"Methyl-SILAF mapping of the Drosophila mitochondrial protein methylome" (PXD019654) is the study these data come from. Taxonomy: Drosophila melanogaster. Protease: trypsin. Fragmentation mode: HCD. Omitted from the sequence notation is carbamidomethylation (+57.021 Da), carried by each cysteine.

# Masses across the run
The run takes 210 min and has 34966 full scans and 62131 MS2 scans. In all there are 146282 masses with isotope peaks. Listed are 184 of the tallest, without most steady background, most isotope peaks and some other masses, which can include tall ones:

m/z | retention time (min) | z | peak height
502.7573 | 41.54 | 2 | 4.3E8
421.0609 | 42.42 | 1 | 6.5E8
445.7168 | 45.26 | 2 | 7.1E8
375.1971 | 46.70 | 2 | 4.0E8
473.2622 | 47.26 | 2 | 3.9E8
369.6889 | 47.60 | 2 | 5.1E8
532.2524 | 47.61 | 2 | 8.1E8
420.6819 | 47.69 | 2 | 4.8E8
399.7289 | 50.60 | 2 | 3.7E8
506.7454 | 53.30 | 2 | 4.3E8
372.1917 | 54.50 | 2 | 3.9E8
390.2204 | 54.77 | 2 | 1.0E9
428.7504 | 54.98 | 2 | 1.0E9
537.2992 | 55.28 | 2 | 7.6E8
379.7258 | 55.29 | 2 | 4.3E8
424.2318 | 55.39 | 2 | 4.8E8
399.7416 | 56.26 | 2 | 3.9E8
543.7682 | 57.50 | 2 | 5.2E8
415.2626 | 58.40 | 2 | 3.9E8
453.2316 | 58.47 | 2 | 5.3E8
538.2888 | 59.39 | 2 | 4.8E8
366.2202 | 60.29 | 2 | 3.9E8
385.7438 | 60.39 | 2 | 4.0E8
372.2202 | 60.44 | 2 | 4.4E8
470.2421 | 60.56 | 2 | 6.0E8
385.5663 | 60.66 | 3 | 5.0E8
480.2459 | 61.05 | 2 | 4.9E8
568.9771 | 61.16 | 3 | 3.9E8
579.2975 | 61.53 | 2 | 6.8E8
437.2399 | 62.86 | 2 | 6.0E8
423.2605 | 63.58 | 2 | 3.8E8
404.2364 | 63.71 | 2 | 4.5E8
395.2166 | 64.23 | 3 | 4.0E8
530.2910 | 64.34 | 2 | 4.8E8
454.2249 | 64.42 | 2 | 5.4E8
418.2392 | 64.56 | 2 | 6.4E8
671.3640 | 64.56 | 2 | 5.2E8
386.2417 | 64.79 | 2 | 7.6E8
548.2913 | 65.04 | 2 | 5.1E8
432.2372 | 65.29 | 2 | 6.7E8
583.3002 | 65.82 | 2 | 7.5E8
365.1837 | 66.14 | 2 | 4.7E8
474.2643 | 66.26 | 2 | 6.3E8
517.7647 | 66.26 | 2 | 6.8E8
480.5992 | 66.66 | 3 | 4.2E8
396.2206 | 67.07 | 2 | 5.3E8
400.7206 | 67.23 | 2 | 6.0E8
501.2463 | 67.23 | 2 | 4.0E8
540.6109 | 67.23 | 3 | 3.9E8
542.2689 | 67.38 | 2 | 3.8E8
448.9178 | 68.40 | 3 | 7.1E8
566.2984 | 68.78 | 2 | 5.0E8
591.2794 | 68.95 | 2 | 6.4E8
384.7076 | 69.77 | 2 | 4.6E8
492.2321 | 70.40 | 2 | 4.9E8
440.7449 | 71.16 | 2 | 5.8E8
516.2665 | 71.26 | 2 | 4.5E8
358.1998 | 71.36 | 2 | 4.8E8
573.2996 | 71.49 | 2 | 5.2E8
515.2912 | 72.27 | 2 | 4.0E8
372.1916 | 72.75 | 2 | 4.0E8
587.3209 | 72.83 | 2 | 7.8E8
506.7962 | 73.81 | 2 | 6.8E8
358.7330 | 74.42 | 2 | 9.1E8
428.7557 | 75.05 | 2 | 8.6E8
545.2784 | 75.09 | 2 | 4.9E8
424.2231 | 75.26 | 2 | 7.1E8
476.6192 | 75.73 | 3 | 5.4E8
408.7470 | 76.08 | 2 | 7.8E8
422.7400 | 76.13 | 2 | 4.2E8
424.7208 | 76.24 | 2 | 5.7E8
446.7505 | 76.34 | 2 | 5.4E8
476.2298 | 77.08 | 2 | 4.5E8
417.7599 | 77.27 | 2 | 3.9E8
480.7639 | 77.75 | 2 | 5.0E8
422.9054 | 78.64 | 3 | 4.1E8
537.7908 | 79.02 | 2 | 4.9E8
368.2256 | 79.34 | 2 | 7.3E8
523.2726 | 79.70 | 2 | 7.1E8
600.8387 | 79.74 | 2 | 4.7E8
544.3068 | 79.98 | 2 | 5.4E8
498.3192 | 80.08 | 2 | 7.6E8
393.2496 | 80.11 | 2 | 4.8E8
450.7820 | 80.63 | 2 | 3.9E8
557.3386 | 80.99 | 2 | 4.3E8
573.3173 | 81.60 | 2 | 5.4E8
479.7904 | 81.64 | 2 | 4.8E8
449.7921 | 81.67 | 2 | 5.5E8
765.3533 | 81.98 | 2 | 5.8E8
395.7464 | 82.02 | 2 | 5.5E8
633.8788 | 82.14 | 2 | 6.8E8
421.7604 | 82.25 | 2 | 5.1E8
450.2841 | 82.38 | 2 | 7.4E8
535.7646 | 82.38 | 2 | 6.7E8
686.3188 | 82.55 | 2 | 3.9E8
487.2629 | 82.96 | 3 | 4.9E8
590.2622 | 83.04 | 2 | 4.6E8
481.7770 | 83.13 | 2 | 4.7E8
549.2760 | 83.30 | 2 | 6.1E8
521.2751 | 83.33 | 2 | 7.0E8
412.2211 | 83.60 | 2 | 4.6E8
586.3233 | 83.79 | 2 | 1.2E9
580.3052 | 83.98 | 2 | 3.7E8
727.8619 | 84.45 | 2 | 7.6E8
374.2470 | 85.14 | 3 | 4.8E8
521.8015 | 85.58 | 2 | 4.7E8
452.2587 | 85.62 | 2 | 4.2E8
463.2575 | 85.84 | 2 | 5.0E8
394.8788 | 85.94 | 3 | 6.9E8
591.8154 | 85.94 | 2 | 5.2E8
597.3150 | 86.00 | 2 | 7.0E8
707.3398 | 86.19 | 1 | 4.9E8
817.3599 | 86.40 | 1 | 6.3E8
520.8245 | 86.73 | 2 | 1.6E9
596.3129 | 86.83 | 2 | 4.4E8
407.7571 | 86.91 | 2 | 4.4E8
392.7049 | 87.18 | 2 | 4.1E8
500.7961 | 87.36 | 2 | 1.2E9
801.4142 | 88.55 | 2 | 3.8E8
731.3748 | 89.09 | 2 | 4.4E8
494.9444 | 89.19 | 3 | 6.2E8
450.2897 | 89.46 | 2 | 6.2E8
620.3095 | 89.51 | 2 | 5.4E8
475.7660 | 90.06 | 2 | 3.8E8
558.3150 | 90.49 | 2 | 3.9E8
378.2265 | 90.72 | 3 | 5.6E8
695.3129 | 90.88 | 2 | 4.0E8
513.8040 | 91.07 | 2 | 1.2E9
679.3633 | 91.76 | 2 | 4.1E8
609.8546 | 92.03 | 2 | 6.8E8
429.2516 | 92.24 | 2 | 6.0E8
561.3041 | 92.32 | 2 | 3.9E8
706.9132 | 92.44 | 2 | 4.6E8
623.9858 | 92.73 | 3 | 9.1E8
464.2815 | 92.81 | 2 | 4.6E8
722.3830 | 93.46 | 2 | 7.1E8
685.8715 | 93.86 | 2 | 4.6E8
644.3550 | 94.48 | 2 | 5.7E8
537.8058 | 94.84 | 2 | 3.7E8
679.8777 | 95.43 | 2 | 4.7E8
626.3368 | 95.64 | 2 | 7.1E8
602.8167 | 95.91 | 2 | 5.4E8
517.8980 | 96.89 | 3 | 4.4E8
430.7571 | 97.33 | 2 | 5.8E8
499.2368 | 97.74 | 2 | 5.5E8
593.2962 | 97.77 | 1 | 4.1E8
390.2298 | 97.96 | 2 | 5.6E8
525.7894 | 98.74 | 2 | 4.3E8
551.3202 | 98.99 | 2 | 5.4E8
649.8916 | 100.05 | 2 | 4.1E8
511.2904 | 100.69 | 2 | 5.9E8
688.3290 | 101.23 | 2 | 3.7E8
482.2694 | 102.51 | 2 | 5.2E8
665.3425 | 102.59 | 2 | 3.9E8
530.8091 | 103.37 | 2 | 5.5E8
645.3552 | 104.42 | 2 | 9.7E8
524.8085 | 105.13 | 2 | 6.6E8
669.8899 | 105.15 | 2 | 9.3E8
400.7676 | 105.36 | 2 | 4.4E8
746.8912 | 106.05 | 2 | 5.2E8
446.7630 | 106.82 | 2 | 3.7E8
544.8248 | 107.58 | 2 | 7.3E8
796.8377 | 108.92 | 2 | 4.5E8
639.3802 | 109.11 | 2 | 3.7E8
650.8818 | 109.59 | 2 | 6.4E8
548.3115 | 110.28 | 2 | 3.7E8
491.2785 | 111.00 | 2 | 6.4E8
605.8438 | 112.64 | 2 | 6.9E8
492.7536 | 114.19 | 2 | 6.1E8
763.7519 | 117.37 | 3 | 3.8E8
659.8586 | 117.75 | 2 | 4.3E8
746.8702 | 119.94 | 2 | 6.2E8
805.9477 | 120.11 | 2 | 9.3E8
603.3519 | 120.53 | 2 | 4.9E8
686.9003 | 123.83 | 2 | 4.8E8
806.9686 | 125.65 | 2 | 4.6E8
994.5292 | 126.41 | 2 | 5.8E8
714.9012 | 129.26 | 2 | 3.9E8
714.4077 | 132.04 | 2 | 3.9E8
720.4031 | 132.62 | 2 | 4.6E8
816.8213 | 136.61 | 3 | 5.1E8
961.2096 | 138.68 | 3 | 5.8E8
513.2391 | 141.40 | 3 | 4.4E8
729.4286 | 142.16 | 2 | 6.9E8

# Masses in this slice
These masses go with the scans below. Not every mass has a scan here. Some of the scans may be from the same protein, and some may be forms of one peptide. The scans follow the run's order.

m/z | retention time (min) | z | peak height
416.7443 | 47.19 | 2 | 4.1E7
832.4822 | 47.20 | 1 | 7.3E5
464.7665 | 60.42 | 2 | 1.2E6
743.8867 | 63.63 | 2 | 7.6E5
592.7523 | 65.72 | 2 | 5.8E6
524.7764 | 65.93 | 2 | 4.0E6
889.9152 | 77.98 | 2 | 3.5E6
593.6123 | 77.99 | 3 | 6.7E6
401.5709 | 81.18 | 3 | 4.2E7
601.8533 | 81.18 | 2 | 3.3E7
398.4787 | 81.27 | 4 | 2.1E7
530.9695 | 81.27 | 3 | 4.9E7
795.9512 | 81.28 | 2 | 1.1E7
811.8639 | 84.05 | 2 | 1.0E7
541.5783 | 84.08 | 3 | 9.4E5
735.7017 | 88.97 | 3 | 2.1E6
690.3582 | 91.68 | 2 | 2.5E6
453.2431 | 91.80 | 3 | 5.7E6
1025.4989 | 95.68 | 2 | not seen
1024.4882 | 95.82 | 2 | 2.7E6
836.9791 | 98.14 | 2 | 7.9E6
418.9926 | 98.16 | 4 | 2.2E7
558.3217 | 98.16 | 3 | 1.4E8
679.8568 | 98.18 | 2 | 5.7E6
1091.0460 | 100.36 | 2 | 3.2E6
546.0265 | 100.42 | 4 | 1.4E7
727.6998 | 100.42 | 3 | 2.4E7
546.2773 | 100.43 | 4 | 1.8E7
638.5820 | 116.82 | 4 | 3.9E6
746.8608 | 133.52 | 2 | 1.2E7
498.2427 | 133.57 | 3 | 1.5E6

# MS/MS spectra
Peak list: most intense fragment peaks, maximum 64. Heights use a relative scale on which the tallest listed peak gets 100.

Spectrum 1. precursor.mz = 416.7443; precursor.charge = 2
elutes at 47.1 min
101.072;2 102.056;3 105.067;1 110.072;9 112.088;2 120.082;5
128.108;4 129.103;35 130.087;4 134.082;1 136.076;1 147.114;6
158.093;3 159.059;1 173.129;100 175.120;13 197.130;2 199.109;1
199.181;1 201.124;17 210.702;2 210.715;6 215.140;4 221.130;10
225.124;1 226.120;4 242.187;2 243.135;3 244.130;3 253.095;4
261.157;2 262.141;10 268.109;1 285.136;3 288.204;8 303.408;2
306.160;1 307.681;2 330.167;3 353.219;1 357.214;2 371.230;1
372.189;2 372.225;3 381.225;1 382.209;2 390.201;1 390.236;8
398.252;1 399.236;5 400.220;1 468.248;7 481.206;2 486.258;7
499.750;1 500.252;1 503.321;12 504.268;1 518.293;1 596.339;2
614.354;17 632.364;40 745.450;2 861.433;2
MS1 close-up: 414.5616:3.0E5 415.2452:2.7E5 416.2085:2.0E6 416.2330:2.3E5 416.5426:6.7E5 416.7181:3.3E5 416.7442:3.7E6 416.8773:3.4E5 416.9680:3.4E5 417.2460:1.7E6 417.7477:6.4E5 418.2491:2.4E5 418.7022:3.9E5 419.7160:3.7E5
Interpreted peaks: 147.114 [y(1) +K] | 262.141 [y(2) +D] | 390.236 [y(3) +K] | 503.321 [y(4) +L] | 632.364 [y(5) +E] | 745.450 [y(6) +I] | 201.124 [b(2) +SI] | 330.167 [b(3) +E] | 129.103 [y(1)-H2O] | 130.087 [y(1)-NH3] | 244.130 [y(2)-H2O] | 372.225 [y(3)-H2O] | 614.354 [y(5)-H2O] | 307.681 [y(5)-H2O^2+] | 173.129 [a(2)] | 215.140 [int. IE-CO] | 225.124 [int. IE-H2O] | 242.187 [int. LK] | 243.135 [int. IE] | 353.219 [int. ELK-H2O] | 357.214 [int. LKD] | 371.230 [int. ELK] | 486.258 [int. ELKD] | 102.056 [immonium E]
Match: SIELKDK
Certainty: high

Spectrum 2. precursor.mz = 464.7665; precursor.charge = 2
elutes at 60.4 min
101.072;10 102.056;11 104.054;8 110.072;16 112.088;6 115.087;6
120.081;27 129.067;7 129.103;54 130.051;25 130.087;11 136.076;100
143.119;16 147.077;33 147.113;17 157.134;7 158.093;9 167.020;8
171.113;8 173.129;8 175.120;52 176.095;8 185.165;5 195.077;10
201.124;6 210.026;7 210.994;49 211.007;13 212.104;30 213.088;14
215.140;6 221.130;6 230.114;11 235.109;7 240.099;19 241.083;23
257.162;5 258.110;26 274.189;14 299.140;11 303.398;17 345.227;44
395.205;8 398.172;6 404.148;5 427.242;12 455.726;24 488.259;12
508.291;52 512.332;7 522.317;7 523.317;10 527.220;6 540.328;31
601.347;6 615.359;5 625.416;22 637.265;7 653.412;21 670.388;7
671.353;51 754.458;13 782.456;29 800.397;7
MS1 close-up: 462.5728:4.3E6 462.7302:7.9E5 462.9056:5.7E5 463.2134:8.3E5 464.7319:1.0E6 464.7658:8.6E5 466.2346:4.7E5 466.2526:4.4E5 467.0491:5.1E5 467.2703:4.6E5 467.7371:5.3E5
Interpreted peaks: 147.077 [y(1) +Q] | 427.242 [b(4)] | 540.328 [b(5) +I] | 653.412 [b(6) +I] | 782.456 [b(7) +E] | 129.067 [y(1)-H2O] | 130.051 [y(1)-NH3] | 258.110 [y(2)-H2O] | 522.317 [b(5)-H2O] | 512.332 [a(5)] | 625.416 [a(6)] | 754.458 [a(7)] | 101.072 [immonium Q] | 102.056 [immonium E] | 112.088 [immonium R-NH3]
Match: GRNVIIEQ
Certainty: very high

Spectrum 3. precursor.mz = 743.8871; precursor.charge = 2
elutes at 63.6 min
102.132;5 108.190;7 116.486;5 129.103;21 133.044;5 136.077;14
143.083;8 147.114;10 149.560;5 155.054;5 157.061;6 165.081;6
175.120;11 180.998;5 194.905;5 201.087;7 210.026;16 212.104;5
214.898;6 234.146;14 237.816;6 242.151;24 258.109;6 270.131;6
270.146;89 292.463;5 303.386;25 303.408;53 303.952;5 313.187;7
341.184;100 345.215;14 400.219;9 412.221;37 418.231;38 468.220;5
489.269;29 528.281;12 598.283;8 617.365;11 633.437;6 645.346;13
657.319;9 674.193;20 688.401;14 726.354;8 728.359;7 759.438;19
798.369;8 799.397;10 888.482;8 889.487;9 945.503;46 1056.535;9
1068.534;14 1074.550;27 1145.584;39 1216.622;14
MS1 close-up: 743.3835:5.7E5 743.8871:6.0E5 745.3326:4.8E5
Interpreted peaks: none made
Match: unidentified

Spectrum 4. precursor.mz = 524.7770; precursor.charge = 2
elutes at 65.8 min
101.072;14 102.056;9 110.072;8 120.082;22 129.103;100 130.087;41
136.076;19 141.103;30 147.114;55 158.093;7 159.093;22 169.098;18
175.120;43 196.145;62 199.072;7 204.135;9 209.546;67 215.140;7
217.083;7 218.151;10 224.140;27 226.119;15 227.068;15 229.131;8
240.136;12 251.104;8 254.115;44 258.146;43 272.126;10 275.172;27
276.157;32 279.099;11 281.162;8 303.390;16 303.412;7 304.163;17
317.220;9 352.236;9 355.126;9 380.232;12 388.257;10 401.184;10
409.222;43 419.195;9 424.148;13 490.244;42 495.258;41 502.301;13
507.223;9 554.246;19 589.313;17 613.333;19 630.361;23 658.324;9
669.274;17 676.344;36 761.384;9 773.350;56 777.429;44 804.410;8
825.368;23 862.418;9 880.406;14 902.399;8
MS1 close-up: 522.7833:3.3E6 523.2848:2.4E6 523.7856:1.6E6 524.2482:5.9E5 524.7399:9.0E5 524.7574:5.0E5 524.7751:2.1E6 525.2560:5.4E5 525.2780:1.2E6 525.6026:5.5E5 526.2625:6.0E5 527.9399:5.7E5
Interpreted peaks: 147.114 [y(1) +K] | 218.151 [y(2) +A] | 275.172 [y(3) +G] | 388.257 [y(4) +I] | 502.301 [y(5) +N] | 630.361 [y(6) +Q] | 777.429 [y(7) +F] | 272.126 [b(2) +[Formyl]-DK] | 419.195 [b(3) +F] | 129.103 [y(1)-H2O] | 130.087 [y(1)-NH3] | 258.146 [y(3)-NH3] | 613.333 [y(6)-NH3] | 254.115 [b(2)-H2O] | 401.184 [b(3)-H2O] | 101.072 [immonium Q] | 120.082 [immonium F]
Match: [Formyl]-DKFQNIGAK
Certainty: high

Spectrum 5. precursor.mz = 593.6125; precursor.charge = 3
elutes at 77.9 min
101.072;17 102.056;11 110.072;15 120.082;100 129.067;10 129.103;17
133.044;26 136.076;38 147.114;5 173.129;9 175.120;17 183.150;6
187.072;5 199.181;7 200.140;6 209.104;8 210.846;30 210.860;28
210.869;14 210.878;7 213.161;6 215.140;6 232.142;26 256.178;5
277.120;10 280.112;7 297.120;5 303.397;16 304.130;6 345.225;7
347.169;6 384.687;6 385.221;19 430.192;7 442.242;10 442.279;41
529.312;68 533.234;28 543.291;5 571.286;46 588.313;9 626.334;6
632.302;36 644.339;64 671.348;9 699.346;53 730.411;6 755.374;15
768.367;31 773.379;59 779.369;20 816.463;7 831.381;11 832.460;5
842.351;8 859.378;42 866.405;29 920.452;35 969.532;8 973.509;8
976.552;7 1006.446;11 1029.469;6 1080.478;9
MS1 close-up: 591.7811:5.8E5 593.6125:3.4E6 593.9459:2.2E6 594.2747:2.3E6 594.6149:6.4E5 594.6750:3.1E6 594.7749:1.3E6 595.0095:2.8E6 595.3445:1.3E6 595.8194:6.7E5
Interpreted peaks: 175.120 [y(1) +R] | 232.142 [y(2) +G] | 345.225 [y(3) +I] | 442.279 [y(4) +P] | 529.312 [y(5) +S] | 644.339 [y(6) +D] | 773.379 [y(7) +E] | 920.452 [y(8) +F] | 1080.478 [y(9) +C] | 256.178 [b(2) +RV] | 385.221 [b(3) +E] | 442.242 [b(4) +G] | 571.286 [b(5) +E] | 699.346 [b(6) +Q] | 859.378 [b(7) +C] | 430.192 [b(7)^2+] | 1006.446 [b(8) +F] | 626.334 [y(6)-H2O] | 755.374 [y(7)-H2O] | 842.351 [b(7)-NH3] | 543.291 [a(5)] | 671.348 [a(6)] | 831.381 [a(7)] | 187.072 [int. EG] | 277.120 [int. FE] | 101.072 [immonium Q] | 102.056 [immonium E] | 120.082 [immonium F] | 133.044 [immonium C(cam)]
Match: RVEGEQCFEDSPIGR
Certainty: very high

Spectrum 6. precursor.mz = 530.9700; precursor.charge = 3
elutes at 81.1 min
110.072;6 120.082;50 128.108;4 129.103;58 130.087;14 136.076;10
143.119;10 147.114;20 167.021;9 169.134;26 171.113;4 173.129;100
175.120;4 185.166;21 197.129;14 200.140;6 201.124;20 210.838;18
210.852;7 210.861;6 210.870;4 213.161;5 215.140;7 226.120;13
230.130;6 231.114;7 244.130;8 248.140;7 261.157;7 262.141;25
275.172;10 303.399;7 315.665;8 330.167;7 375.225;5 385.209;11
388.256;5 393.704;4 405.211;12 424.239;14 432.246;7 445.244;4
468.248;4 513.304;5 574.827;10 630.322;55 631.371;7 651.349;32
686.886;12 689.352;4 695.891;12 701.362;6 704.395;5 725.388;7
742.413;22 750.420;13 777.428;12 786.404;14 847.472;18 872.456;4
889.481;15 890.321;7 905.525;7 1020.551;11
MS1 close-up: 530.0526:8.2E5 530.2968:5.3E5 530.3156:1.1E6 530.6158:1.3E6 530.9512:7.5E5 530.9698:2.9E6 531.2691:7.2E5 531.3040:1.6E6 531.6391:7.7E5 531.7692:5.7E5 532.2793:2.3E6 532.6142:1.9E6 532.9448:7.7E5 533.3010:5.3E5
Against scan 1, the neutral mass is about 758.41 Da heavier. Recurring here: scan 1's b(2), b(3) and y(1). Shifted by that mass: scan 1's y(2) to 1020.551 (y(9) here).
Interpreted peaks: 147.114 [y(1) +K] | 275.172 [y(3) +GA] | 388.256 [y(4) +I] | 777.428 [y(7) +FQN] | 905.525 [y(8) +K] | 1020.551 [y(9) +D] | 574.827 [y(10)^2+ +K] | 631.371 [y(11)^2+ +L] | 695.891 [y(12)^2+ +E] | 201.124 [b(2) +SI] | 330.167 [b(3) +E] | 129.103 [y(1)-H2O] | 130.087 [y(1)-NH3] | 200.140 [y(2)-H2O] | 686.886 [y(12)-H2O^2+] | 173.129 [a(2)] | 120.082 [immonium F]
Match: SIELKDKFQNIGAK
Certainty: very high

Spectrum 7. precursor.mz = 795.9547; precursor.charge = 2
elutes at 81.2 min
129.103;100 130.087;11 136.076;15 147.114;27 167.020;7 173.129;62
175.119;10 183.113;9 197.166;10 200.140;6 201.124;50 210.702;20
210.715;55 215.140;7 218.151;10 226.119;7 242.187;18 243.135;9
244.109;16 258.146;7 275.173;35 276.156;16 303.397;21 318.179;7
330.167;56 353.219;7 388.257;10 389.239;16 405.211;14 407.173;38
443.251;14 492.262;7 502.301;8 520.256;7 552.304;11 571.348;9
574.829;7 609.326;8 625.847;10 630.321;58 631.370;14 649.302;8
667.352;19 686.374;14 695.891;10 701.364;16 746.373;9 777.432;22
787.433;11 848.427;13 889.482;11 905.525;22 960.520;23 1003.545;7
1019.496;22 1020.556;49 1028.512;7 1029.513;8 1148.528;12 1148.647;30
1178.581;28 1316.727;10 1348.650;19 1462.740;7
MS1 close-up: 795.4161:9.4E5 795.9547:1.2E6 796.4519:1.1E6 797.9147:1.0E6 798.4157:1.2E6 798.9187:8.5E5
The same neutral mass as scan 6, in a different charge state and at about the same time. Shared peaks include scan 6's y(3), y(4), y(7), y(8), y(9), y(10)^2+, y(11)^2+ and y(12)^2+.
Interpreted peaks: 147.114 [y(1) +K] | 218.151 [y(2) +A] | 275.173 [y(3) +G] | 388.257 [y(4) +I] | 502.301 [y(5) +N] | 777.432 [y(7) +FQ] | 905.525 [y(8) +K] | 1020.556 [y(9) +D] | 1148.647 [y(10) +K] | 574.829 [y(10)^2+] | 631.370 [y(11)^2+ +L] | 695.891 [y(12)^2+ +E] | 201.124 [b(2) +SI] | 330.167 [b(3) +E] | 443.251 [b(4) +L] | 571.348 [b(5) +K] | 686.374 [b(6) +D] | 1316.727 [b(11)] | 129.103 [y(1)-H2O] | 130.087 [y(1)-NH3] | 200.140 [y(2)-H2O] | 258.146 [y(3)-NH3] | 183.113 [b(2)-H2O] | 173.129 [a(2)] | 787.433 [precursor-NH3^2+] | 215.140 [int. IE-CO] | 242.187 [int. LK] | 243.135 [int. IE]
Match: SIELKDKFQNIGAK
Certainty: high

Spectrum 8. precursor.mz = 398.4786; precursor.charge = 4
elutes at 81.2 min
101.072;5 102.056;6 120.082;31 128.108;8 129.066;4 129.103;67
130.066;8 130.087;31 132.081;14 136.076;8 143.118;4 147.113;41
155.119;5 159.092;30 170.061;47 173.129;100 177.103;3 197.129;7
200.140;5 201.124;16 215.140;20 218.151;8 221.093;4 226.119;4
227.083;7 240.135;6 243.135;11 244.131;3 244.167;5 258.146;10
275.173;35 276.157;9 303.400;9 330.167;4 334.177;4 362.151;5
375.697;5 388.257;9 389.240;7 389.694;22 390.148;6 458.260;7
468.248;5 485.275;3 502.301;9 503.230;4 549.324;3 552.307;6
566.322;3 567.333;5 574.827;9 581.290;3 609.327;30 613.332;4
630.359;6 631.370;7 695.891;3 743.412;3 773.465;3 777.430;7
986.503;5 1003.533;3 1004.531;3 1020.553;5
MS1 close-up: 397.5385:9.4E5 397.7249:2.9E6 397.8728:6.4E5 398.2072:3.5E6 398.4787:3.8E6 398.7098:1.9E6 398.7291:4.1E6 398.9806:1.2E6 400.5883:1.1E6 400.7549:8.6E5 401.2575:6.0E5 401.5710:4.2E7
Same neutral mass as scan 6, at another charge and at about the same time. Recurring here: scan 6's y(1), y(3), y(4), y(7), y(9), y(10)^2+, y(11)^2+ and y(12)^2+.
Interpreted peaks: 147.113 [y(1) +K] | 218.151 [y(2) +A] | 275.173 [y(3) +G] | 388.257 [y(4) +I] | 502.301 [y(5) +N] | 630.359 [y(6) +Q] | 777.430 [y(7) +F] | 1020.553 [y(9) +DK] | 574.827 [y(10)^2+ +K] | 631.370 [y(11)^2+ +L] | 695.891 [y(12)^2+ +E] | 201.124 [b(2) +SI] | 330.167 [b(3) +E] | 129.103 [y(1)-H2O] | 130.087 [y(1)-NH3] | 200.140 [y(2)-H2O] | 258.146 [y(3)-NH3] | 485.275 [y(5)-NH3] | 613.332 [y(6)-NH3] | 1003.533 [y(9)-NH3] | 173.129 [a(2)] | 129.066 [int. GA] | 215.140 [int. IE-CO] | 243.135 [int. IE] | 244.131 [int. KD] | 101.072 [immonium Q] | 102.056 [immonium E] | 120.082 [immonium F] | 1004.531 [y(9)-NH3 isotope]
Match: SIELKDKFQNIGAK
Certainty: very high

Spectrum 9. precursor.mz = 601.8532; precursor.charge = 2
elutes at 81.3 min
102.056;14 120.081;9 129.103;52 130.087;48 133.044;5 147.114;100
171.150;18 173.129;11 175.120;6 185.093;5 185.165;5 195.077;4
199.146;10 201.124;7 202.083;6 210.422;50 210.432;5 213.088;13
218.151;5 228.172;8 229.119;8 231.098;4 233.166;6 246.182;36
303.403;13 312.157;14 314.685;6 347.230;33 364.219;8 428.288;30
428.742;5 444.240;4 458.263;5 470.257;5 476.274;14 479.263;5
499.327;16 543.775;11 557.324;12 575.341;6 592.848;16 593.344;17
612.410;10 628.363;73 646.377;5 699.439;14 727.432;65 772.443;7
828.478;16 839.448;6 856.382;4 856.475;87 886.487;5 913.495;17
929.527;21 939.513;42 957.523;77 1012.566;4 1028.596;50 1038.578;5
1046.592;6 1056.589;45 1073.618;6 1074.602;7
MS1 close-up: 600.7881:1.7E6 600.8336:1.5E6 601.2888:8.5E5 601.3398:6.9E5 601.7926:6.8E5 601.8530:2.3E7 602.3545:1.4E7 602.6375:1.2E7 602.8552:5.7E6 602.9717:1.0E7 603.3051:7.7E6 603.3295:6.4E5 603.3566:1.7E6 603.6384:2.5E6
Interpreted peaks: 147.114 [y(1) +K] | 246.182 [y(2) +V] | 347.230 [y(3) +T] | 476.274 [y(4) +E] | 575.341 [y(5) +V] | 646.377 [y(6) +A] | 1046.592 [y(10)] | 444.240 [b(4)] | 557.324 [b(5) +L] | 628.363 [b(6) +A] | 314.685 [b(6)^2+] | 727.432 [b(7) +V] | 364.219 [b(7)^2+] | 856.475 [b(8) +E] | 428.742 [b(8)^2+] | 957.523 [b(9) +T] | 479.263 [b(9)^2+] | 1056.589 [b(10) +V] | 129.103 [y(1)-H2O] | 130.087 [y(1)-NH3] | 228.172 [y(2)-H2O] | 458.263 [y(4)-H2O] | 839.448 [b(8)-NH3] | 939.513 [b(9)-H2O] | 470.257 [b(9)-H2O^2+] | 1038.578 [b(10)-H2O] | 699.439 [a(7)] | 828.478 [a(8)] | 929.527 [a(9)] | 1028.596 [a(10)] | 592.848 [precursor-H2O^2+] | 593.344 [precursor-NH3^2+] | 173.129 [int. TV-CO] | 201.124 [int. TV] | 213.088 [int. ET-H2O] | 229.119 [int. VE] | 231.098 [int. ET] | 102.056 [immonium E]
Match: RGVMLAVETVK
Certainty: very high

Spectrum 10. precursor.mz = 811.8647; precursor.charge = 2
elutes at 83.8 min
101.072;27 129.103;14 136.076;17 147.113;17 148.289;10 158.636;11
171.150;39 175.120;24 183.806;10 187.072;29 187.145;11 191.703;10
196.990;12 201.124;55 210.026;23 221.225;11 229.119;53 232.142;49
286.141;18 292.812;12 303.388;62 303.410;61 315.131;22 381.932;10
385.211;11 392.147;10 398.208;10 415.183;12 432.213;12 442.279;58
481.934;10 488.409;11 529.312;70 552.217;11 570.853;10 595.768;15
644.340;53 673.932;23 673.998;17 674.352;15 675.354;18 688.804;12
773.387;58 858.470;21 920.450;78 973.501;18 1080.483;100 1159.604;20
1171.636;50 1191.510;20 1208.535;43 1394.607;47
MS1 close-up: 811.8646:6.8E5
Against scan 5, this peptide measures about 156.10 Da lighter. Recurring here: scan 5's y(1), y(2), y(4), y(5), y(6), y(7), y(8) and y(9). Moved by the same mass: that scan's b(3) to 229.119 (b(2) here), b(4) to 286.141 (b(3) here), b(5) to 415.183 (b(4) here).
Interpreted peaks: 175.120 [y(1) +R] | 232.142 [y(2) +G] | 442.279 [y(4) +PI] | 529.312 [y(5) +S] | 644.340 [y(6) +D] | 773.387 [y(7) +E] | 920.450 [y(8) +F] | 1080.483 [y(9) +C] | 1208.535 [y(10) +Q] | 1394.607 [y(12) +GE] | 229.119 [b(2) +VE] | 286.141 [b(3) +G] | 415.183 [b(4) +E] | 1191.510 [y(10)-NH3] | 595.768 [y(10)-H2O^2+] | 688.804 [y(12)-H2O^2+] | 201.124 [a(2)] | 187.072 [int. EG] | 315.131 [int. GEQ] | 392.147 [int. FED] | 101.072 [immonium Q]
Match: VEGEQCFEDSPIGR
Certainty: very high

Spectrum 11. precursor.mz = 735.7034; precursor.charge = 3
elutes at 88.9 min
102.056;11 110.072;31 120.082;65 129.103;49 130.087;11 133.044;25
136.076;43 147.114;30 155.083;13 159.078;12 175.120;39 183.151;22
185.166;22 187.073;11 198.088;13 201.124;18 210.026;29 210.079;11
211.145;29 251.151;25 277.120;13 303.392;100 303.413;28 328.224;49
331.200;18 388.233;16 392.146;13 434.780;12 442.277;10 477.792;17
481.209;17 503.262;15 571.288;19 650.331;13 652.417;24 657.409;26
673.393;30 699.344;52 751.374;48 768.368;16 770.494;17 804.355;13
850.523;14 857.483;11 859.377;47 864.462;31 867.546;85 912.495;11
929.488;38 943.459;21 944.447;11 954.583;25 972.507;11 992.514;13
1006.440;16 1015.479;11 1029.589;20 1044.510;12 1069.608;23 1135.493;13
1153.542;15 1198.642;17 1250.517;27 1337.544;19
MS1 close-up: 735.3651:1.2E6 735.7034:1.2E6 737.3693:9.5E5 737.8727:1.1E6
Interpreted peaks: 147.114 [y(1) +K] | 331.200 [y(3) +PS] | 657.409 [y(6) +GRL] | 770.494 [y(7) +I] | 867.546 [y(8) +P] | 954.583 [y(9) +S] | 477.792 [y(9)^2+] | 1069.608 [y(10) +D] | 1198.642 [y(11) +E] | 571.288 [b(5)] | 699.344 [b(6) +Q] | 859.377 [b(7) +C] | 1006.440 [b(8) +F] | 1135.493 [b(9) +E] | 1250.517 [b(10) +D] | 1337.544 [b(11) +S] | 129.103 [y(1)-H2O] | 130.087 [y(1)-NH3] | 850.523 [y(8)-NH3] | 392.146 [int. FED] | 102.056 [immonium E] | 120.082 [immonium F] | 133.044 [immonium C(cam)]
Match: RVEGEQCFEDSPIGRLPSK via the M+1 peak
Certainty: very high

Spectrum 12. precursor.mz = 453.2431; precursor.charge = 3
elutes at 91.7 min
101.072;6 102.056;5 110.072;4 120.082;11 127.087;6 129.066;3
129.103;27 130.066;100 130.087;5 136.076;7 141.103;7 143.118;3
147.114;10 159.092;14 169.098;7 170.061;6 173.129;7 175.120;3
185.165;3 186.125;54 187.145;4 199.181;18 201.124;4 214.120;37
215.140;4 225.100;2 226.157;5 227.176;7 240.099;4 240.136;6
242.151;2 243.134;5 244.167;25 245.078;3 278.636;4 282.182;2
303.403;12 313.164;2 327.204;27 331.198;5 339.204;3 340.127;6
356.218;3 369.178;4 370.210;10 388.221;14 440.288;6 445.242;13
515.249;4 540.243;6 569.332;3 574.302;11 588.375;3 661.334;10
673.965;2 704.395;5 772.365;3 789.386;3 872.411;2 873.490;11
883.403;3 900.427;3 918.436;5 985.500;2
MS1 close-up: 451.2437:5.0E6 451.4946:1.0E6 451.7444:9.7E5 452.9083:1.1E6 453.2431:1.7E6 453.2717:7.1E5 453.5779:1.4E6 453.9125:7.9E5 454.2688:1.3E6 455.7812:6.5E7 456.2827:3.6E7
Interpreted peaks: 147.114 [y(1) +K] | 244.167 [y(2) +P] | 331.198 [y(3) +S] | 388.221 [y(4) +G] | 574.302 [y(5) +W] | 661.334 [y(6) +S] | 789.386 [y(7) +Q] | 918.436 [y(8) +E] | 214.120 [b(2) +NV] | 327.204 [b(3) +I] | 440.288 [b(4) +I] | 569.332 [b(5) +E] | 129.103 [y(1)-H2O] | 130.087 [y(1)-NH3] | 226.157 [y(2)-H2O] | 370.210 [y(4)-H2O] | 772.365 [y(7)-NH3] | 900.427 [y(8)-H2O] | 186.125 [a(2)] | 199.181 [int. II-CO] | 215.140 [int. IE-CO] | 227.176 [int. II] | 243.134 [int. IE] | 356.218 [int. IIE] | 101.072 [immonium Q] | 102.056 [immonium E] | 159.092 [immonium W]
Match: NVIIEQSWGSPK
Certainty: very high

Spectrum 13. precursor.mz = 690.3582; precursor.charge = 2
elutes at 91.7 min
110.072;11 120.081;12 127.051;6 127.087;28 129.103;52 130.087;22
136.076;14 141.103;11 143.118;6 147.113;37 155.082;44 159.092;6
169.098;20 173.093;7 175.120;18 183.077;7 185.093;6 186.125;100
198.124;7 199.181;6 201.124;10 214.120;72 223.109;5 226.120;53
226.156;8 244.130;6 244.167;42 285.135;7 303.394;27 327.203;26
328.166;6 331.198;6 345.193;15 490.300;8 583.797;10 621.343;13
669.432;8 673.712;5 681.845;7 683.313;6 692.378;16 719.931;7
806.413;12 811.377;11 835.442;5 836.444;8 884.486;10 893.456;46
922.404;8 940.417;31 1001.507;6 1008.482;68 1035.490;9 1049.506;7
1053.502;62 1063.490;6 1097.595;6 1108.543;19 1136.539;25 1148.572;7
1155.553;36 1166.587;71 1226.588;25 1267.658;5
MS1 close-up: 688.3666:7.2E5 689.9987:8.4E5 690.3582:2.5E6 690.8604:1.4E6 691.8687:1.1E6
Interpreted peaks: none made
Match: unidentified

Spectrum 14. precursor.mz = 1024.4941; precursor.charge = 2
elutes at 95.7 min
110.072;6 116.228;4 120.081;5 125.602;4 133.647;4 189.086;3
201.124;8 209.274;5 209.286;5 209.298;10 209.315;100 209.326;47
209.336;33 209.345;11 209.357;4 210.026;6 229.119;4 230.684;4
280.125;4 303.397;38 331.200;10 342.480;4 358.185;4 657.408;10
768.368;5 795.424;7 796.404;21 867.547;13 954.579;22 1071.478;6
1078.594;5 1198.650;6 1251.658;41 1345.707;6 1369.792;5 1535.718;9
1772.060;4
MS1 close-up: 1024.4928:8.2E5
Compared with scan 10, this peptide measures about 425.26 Da heavier. Shared peaks include scan 10's b(2). Moved by the same mass: scan 10's y(2) to 657.408 (y(6) here), y(4) to 867.547 (y(8) here), y(5) to 954.579 (y(9) here), y(7) to 1198.650 (y(11) here).
Interpreted peaks: 331.200 [y(3) +PSK] | 657.408 [y(6) +GRL] | 867.547 [y(8) +PI] | 954.579 [y(9) +S] | 1198.650 [y(11) +ED] | 229.119 [b(2) +VE] | 201.124 [a(2)] | 120.081 [immonium F]
Match: VEGEQCFEDSPIGRLPSK
Certainty: high

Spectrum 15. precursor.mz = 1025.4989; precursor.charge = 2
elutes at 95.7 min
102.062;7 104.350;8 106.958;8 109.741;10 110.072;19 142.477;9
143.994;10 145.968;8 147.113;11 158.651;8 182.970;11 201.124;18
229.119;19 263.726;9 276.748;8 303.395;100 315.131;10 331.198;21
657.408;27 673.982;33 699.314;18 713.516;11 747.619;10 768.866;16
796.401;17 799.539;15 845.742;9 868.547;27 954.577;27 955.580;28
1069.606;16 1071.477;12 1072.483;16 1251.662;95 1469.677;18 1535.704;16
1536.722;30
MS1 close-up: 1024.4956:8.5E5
Interpreted peaks: 147.113 [y(1) +K] | 331.198 [y(3) +PS] | 657.408 [y(6) +GRL] | 954.577 [y(9) +SPI] | 1069.606 [y(10) +D] | 229.119 [b(2) +VE] | 201.124 [a(2)] | 955.580 [y(9) isotope]
Match: VEGEQCFEDSPIGRLPSK via the M+2 peak
Certainty: high

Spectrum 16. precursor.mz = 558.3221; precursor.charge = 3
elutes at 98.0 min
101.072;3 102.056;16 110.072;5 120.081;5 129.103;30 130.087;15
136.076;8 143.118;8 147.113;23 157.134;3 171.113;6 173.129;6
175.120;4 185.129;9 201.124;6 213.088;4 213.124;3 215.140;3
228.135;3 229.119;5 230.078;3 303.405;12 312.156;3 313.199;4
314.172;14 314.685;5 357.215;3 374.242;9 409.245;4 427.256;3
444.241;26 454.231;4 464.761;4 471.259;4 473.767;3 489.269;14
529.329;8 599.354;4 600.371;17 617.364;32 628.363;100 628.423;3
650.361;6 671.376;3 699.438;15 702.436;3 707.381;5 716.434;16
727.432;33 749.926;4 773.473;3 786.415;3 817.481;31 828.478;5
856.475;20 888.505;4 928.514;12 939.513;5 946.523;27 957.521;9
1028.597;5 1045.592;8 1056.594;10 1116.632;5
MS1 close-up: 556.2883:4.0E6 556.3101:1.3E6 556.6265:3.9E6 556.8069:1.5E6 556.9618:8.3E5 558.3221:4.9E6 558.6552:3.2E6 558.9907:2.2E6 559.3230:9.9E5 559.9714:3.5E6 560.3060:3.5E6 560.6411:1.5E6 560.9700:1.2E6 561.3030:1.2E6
Compared with scan 9, this peptide measures about 470.25 Da heavier. The peaks in common include scan 9's b(4), b(6), b(6)^2+, b(7), b(8), b(9), b(10) and y(1). Shifted by that mass: that scan's y(2) to 716.434 (y(6) here), y(3) to 817.481 (y(7) here), y(4) to 946.523 (y(8) here), y(5) to 1045.592 (y(9) here), y(6) to 1116.632 (y(10) here).
Interpreted peaks: 147.113 [y(1) +K] | 374.242 [y(3) +NL] | 489.269 [y(4) +D] | 617.364 [y(5) +K] | 716.434 [y(6) +V] | 817.481 [y(7) +T] | 409.245 [y(7)^2+] | 946.523 [y(8) +E] | 473.767 [y(8)^2+] | 1045.592 [y(9) +V] | 1116.632 [y(10) +A] | 313.199 [b(3) +RGV] | 444.241 [b(4) +M] | 628.363 [b(6) +LA] | 314.685 [b(6)^2+] | 727.432 [b(7) +V] | 856.475 [b(8) +E] | 957.521 [b(9) +T] | 1056.594 [b(10) +V] | 650.361 [b(12)^2+ +KD] | 707.381 [b(13)^2+ +N] | 129.103 [y(1)-H2O] | 130.087 [y(1)-NH3] | 357.215 [y(3)-NH3] | 471.259 [y(4)-H2O] | 599.354 [y(5)-H2O] | 928.514 [y(8)-H2O] | 464.761 [y(8)-H2O^2+] | 749.926 [y(14)-H2O^2+] | 939.513 [b(9)-H2O] | 600.371 [a(6)] | 699.438 [a(7)] | 828.478 [a(8)] | 1028.597 [a(10)] | 143.118 [int. AV-CO] | 157.134 [int. LA-CO] | 171.113 [int. AV] | 173.129 [int. TV-CO] | 185.129 [int. LA] | 201.124 [int. TV] | 228.135 [int. NL] | 229.119 [int. VE] | 230.078 [int. DN] | 102.056 [immonium E]
Match: RGVMLAVETVKDNLK
Certainty: very high

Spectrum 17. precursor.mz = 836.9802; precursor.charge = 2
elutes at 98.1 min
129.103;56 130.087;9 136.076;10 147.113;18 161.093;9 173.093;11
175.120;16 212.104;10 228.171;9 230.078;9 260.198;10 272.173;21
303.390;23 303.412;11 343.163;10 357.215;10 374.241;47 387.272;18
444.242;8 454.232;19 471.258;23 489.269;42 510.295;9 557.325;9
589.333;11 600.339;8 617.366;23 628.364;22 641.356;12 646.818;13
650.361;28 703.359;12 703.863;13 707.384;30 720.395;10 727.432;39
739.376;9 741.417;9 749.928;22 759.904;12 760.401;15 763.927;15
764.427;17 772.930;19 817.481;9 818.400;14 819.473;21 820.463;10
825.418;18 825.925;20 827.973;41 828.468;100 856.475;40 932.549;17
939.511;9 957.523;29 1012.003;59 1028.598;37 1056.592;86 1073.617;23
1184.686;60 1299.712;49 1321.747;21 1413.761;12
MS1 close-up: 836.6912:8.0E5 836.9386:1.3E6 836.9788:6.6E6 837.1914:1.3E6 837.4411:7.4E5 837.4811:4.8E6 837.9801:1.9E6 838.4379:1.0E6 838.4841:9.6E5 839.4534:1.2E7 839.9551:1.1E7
The same neutral mass as scan 16, at another charge and at about the same time. The peaks in common include that scan's b(10), b(12)^2+, b(13)^2+, y(1), y(3), y(4), y(5) and y(7).
Interpreted peaks: 147.113 [y(1) +K] | 260.198 [y(2) +L] | 374.241 [y(3) +N] | 489.269 [y(4) +D] | 617.366 [y(5) +K] | 817.481 [y(7) +TV] | 444.242 [b(4)] | 557.325 [b(5) +L] | 628.364 [b(6) +A] | 727.432 [b(7) +V] | 856.475 [b(8) +E] | 957.523 [b(9) +T] | 1056.592 [b(10) +V] | 1184.686 [b(11) +K] | 1299.712 [b(12) +D] | 650.361 [b(12)^2+] | 1413.761 [b(13) +N] | 707.384 [b(13)^2+] | 763.927 [b(14)^2+ +L] | 129.103 [y(1)-H2O] | 130.087 [y(1)-NH3] | 357.215 [y(3)-NH3] | 471.258 [y(4)-H2O] | 600.339 [y(5)-NH3] | 749.928 [y(14)-H2O^2+] | 939.511 [b(9)-H2O] | 641.356 [b(12)-H2O^2+] | 1028.598 [a(10)] | 827.973 [precursor-H2O^2+] | 828.468 [precursor-NH3^2+] | 228.171 [int. VK] | 230.078 [int. DN] | 343.163 [int. DNL] | 764.427 [b(14)^2+ isotope]
Match: RGVMLAVETVKDNLK
Certainty: very high

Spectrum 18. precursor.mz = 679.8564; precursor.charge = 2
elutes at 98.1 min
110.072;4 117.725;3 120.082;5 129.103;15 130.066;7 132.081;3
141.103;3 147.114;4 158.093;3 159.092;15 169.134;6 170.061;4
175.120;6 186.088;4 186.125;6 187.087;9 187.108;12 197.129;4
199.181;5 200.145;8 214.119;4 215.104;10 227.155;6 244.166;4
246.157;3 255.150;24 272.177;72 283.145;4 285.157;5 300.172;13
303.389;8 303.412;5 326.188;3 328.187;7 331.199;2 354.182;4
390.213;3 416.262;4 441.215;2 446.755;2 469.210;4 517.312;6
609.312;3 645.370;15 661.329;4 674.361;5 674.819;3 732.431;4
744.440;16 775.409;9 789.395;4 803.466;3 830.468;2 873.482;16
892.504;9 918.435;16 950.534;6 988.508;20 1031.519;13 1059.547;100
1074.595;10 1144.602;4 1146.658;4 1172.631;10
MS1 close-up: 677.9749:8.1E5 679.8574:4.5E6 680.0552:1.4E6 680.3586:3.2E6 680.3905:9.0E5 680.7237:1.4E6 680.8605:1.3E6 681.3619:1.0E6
Relative to scan 12, this peptide measures about 0.99 Da heavier. Shared peaks include scan 12's y(1), y(2), y(3), y(6), y(7) and y(8). Shifted by that mass: that scan's b(2) to 215.104, b(3) to 328.187.
Interpreted peaks: 147.114 [y(1) +K] | 244.166 [y(2) +P] | 331.199 [y(3) +S] | 661.329 [y(6) +SWG] | 789.395 [y(7) +Q] | 918.435 [y(8) +E] | 1031.519 [y(9) +I] | 1144.602 [y(10) +I] | 215.104 [b(2) +N[Deamidated]V] | 328.187 [b(3) +I] | 129.103 [y(1)-H2O] | 187.108 [a(2)] | 159.092 [immonium W]
Match: N[Deamidated]VIIEQSWGSPK
Certainty: high

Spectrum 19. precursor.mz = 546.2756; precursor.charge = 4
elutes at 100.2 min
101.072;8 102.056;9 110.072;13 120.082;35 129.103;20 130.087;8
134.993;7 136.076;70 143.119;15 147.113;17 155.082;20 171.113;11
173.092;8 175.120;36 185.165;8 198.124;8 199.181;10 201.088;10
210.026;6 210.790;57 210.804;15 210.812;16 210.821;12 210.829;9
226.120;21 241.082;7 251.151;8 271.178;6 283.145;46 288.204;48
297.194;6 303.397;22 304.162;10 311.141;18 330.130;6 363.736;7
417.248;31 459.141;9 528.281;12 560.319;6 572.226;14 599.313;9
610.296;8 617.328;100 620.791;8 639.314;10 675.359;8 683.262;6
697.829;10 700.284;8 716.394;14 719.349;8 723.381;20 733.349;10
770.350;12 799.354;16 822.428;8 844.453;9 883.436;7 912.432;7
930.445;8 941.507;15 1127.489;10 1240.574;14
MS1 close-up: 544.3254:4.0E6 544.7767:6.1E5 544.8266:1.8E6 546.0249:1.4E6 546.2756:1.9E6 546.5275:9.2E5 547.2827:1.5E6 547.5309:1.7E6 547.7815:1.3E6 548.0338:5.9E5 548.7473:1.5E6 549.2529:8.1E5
Interpreted peaks: 175.120 [y(1) +R] | 288.204 [y(2) +L] | 417.248 [y(3) +E] | 617.328 [y(5) +AE] | 716.394 [y(6) +V] | 844.453 [y(8) +GA] | 941.507 [y(9) +P] | 311.141 [b(2) +YF] | 1127.489 [b(9)] | 1240.574 [b(10) +L] | 620.791 [b(10)^2+] | 697.829 [b(12)^2+ +PG] | 733.349 [b(13)^2+ +A] | 271.178 [y(2)-NH3] | 528.281 [y(4)-H2O] | 599.313 [y(5)-H2O] | 283.145 [a(2)] | 143.119 [int. AV-CO] | 155.082 [int. PG] | 171.113 [int. AV] | 173.092 [int. AE-CO] | 201.088 [int. AE] | 226.120 [int. PGA] | 251.151 [int. HL] | 330.130 [int. AEE] | 101.072 [immonium Q] | 102.056 [immonium E] | 110.072 [immonium H] | 120.082 [immonium F] | 136.076 [immonium Y]
Match: YFEEQVGHHLPGAVAEELR via the M+1 peak
Certainty: very high

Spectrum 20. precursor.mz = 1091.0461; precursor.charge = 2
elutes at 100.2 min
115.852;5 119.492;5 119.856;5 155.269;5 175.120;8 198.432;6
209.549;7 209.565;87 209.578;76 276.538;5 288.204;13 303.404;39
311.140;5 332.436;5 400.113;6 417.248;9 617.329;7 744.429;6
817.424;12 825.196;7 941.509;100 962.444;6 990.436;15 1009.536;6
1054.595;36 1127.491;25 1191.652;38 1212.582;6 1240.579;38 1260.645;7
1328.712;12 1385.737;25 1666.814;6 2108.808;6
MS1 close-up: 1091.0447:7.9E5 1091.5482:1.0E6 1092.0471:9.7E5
Interpreted peaks: 175.120 [y(1) +R] | 288.204 [y(2) +L] | 417.248 [y(3) +E] | 617.329 [y(5) +AE] | 941.509 [y(9)] | 1054.595 [y(10) +L] | 1191.652 [y(11) +H] | 1328.712 [y(12) +H] | 1385.737 [y(13) +G] | 311.140 [b(2) +YF] | 990.436 [b(8)] | 1127.491 [b(9) +H] | 1240.579 [b(10) +L] | 962.444 [a(8)] | 1212.582 [a(10)]
Match: YFEEQVGHHLPGAVAEELR
Certainty: very high

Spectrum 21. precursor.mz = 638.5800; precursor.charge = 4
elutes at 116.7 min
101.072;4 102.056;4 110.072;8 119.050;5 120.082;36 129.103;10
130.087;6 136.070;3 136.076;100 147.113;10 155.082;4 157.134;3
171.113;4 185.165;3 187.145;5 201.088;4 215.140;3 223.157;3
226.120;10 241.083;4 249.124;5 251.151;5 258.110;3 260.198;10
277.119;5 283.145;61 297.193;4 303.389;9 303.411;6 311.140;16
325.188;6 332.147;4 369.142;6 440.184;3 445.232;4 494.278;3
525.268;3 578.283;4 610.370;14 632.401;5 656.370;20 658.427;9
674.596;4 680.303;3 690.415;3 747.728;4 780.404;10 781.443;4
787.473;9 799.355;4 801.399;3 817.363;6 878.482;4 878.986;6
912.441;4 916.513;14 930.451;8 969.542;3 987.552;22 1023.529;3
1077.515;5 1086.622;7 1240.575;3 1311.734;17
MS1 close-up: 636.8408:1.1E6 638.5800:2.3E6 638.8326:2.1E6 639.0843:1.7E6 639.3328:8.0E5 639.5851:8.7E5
Compared with scan 20, this peptide measures about 370.21 Da heavier. Recurring here: scan 20's b(2) and b(10). Moved by the same mass: scan 20's y(2) to 658.427 (y(5) here), y(3) to 787.473 (y(6) here), y(5) to 987.552 (y(8) here), y(9) to 1311.734 (y(12) here).
Interpreted peaks: 147.113 [y(1) +K] | 260.198 [y(2) +L] | 658.427 [y(5) +LRE] | 787.473 [y(6) +E] | 916.513 [y(7) +E] | 987.552 [y(8) +A] | 494.278 [y(8)^2+] | 1086.622 [y(9) +V] | 1311.734 [y(12) +PGA] | 656.370 [y(12)^2+] | 781.443 [y(14)^2+ +HL] | 878.482 [y(16)^2+ +GH] | 747.728 [y(20)^3+] | 311.140 [b(2) +YF] | 440.184 [b(3) +E] | 1240.575 [b(10)] | 129.103 [y(1)-H2O] | 130.087 [y(1)-NH3] | 969.542 [y(8)-H2O] | 283.145 [a(2)] | 155.082 [int. PG] | 171.113 [int. AV] | 201.088 [int. AE] | 223.157 [int. HL-CO] | 226.120 [int. PGA] | 249.124 [int. FE-CO] | 251.151 [int. HL] | 258.110 [int. EQ] | 277.119 [int. FE] | 325.188 [int. PGAV] | 332.147 [int. GHH] | 445.232 [int. GHHL] | 525.268 [int. PGAVAE] | 101.072 [immonium Q] | 102.056 [immonium E] | 110.072 [immonium H] | 120.082 [immonium F] | 136.076 [immonium Y] | 878.986 [y(16)^2+ isotope]
Match: YFEEQVGHHLPGAVAEELRELK
Certainty: very high

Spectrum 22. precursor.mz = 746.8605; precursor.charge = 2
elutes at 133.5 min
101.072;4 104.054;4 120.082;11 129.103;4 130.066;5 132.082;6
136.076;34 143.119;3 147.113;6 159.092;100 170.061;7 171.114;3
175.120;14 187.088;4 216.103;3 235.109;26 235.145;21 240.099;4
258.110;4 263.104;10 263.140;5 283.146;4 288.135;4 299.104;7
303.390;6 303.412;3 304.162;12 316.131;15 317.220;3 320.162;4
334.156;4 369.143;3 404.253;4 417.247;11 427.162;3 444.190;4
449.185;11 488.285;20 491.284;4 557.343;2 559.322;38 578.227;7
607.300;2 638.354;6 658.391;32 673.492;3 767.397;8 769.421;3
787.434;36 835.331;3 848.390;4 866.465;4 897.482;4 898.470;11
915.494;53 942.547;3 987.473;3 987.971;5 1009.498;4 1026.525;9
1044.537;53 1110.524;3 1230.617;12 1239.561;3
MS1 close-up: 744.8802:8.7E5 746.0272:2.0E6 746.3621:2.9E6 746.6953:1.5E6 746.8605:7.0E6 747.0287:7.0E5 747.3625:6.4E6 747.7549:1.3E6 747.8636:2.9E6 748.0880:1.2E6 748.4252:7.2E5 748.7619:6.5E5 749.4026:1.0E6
Interpreted peaks: 175.120 [y(1) +R] | 304.162 [y(2) +E] | 417.247 [y(3) +I] | 488.285 [y(4) +A] | 559.322 [y(5) +A] | 658.391 [y(6) +V] | 787.434 [y(7) +E] | 915.494 [y(8) +Q] | 1044.537 [y(9) +E] | 1230.617 [y(10) +W] | 263.104 [b(2) +DF] | 449.185 [b(3) +W] | 578.227 [b(4) +E] | 835.331 [b(6) +QE] | 769.421 [y(7)-H2O] | 897.482 [y(8)-H2O] | 898.470 [y(8)-NH3] | 1026.525 [y(9)-H2O] | 607.300 [y(10)-NH3^2+] | 235.109 [a(2)] | 143.119 [int. VA-CO] | 171.114 [int. VA] | 240.099 [int. EQ-H2O] | 258.110 [int. EQ] | 288.135 [int. WE-CO] | 316.131 [int. WE] | 334.156 [int. FW] | 444.190 [int. WEQ] | 101.072 [immonium Q] | 120.082 [immonium F] | 159.092 [immonium W]
Match: DFWEQEVAAIER
Certainty: very high

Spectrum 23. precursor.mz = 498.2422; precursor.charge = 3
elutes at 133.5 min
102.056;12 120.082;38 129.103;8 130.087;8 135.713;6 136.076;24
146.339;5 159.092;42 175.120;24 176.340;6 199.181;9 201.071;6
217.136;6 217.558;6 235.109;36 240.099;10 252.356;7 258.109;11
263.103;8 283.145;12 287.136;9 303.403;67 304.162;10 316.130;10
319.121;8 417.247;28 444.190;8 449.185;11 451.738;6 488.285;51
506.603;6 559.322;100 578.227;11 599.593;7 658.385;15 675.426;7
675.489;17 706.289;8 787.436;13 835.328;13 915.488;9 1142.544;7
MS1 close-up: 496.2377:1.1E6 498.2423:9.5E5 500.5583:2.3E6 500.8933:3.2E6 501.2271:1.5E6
Same neutral mass as scan 22, in a different charge state and at about the same time. Recurring here: scan 22's y(1), y(2), y(3), y(4), y(5), y(6), y(7) and y(8).
Interpreted peaks: 175.120 [y(1) +R] | 304.162 [y(2) +E] | 417.247 [y(3) +I] | 488.285 [y(4) +A] | 559.322 [y(5) +A] | 658.385 [y(6) +V] | 787.436 [y(7) +E] | 915.488 [y(8) +Q] | 263.103 [b(2) +DF] | 449.185 [b(3) +W] | 578.227 [b(4) +E] | 706.289 [b(5) +Q] | 835.328 [b(6) +E] | 287.136 [y(2)-NH3] | 235.109 [a(2)] | 240.099 [int. EQ-H2O] | 258.109 [int. EQ] | 316.130 [int. WE] | 444.190 [int. WEQ] | 102.056 [immonium E] | 120.082 [immonium F] | 159.092 [immonium W]
Match: DFWEQEVAAIER
Certainty: very high

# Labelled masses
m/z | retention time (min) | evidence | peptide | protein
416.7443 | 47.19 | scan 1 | SIELKDK | Hsp60A
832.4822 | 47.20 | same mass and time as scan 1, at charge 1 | SIELKDK | Hsp60A
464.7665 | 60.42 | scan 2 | GRNVIIEQ | Hsp60A (or a close relative)
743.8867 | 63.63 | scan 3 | unknown | -
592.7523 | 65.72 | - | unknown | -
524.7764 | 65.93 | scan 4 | [Formyl]-DKFQNIGAK | Hsp60A (or a close relative)
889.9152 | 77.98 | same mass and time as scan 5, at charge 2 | RVEGEQCFEDSPIGR | Pepck2
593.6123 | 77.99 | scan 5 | RVEGEQCFEDSPIGR | Pepck2
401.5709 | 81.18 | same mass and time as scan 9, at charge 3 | RGVMLAVETVK | Hsp60A
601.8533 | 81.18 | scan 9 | RGVMLAVETVK | Hsp60A
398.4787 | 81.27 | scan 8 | SIELKDKFQNIGAK | Hsp60A
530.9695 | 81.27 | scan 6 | SIELKDKFQNIGAK | Hsp60A
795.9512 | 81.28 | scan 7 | SIELKDKFQNIGAK | Hsp60A
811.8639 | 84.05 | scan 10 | VEGEQCFEDSPIGR | Pepck2
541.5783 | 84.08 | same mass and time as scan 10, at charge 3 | VEGEQCFEDSPIGR | Pepck2
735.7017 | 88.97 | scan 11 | RVEGEQCFEDSPIGRLPSK via the M+1 peak | Pepck2
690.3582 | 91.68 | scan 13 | unknown | -
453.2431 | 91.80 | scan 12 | NVIIEQSWGSPK | Hsp60A (or a close relative)
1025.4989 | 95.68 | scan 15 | VEGEQCFEDSPIGRLPSK via the M+2 peak | Pepck2
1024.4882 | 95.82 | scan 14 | VEGEQCFEDSPIGRLPSK | Pepck2
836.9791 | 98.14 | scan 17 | RGVMLAVETVKDNLK | Hsp60A
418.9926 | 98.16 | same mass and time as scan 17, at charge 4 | RGVMLAVETVKDNLK | Hsp60A
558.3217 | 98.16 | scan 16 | RGVMLAVETVKDNLK | Hsp60A
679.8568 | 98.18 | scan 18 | N[Deamidated]VIIEQSWGSPK | Hsp60A (or a close relative)
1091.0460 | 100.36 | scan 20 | YFEEQVGHHLPGAVAEELR | Pepck2
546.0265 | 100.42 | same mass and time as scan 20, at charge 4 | YFEEQVGHHLPGAVAEELR | Pepck2
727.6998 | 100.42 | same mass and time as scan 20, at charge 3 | YFEEQVGHHLPGAVAEELR | Pepck2
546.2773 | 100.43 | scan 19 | YFEEQVGHHLPGAVAEELR via the M+1 peak | Pepck2
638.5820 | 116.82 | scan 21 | YFEEQVGHHLPGAVAEELRELK | Pepck2
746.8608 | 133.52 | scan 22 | DFWEQEVAAIER | Pepck2
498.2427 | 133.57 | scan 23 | DFWEQEVAAIER | Pepck2

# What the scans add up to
- Scans 1, 2, 4, 6, 7, 8, 9, 12, 16, 17 and 18: 7 peptides of Heat shock protein 60A (Hsp60A, O02649). These scans cover residues 55-68, 79-92 and 138-152 of its 573 residues. 3 of the peptides could also come from a close relative.
- Scans 5, 10, 11, 14, 15, 19, 20, 21, 22 and 23: 7 peptides of Phosphoenolpyruvate carboxykinase [GTP] (Pepck2, Q7JXB5). These scans cover residues 559-577 and 599-632 of its 638 residues.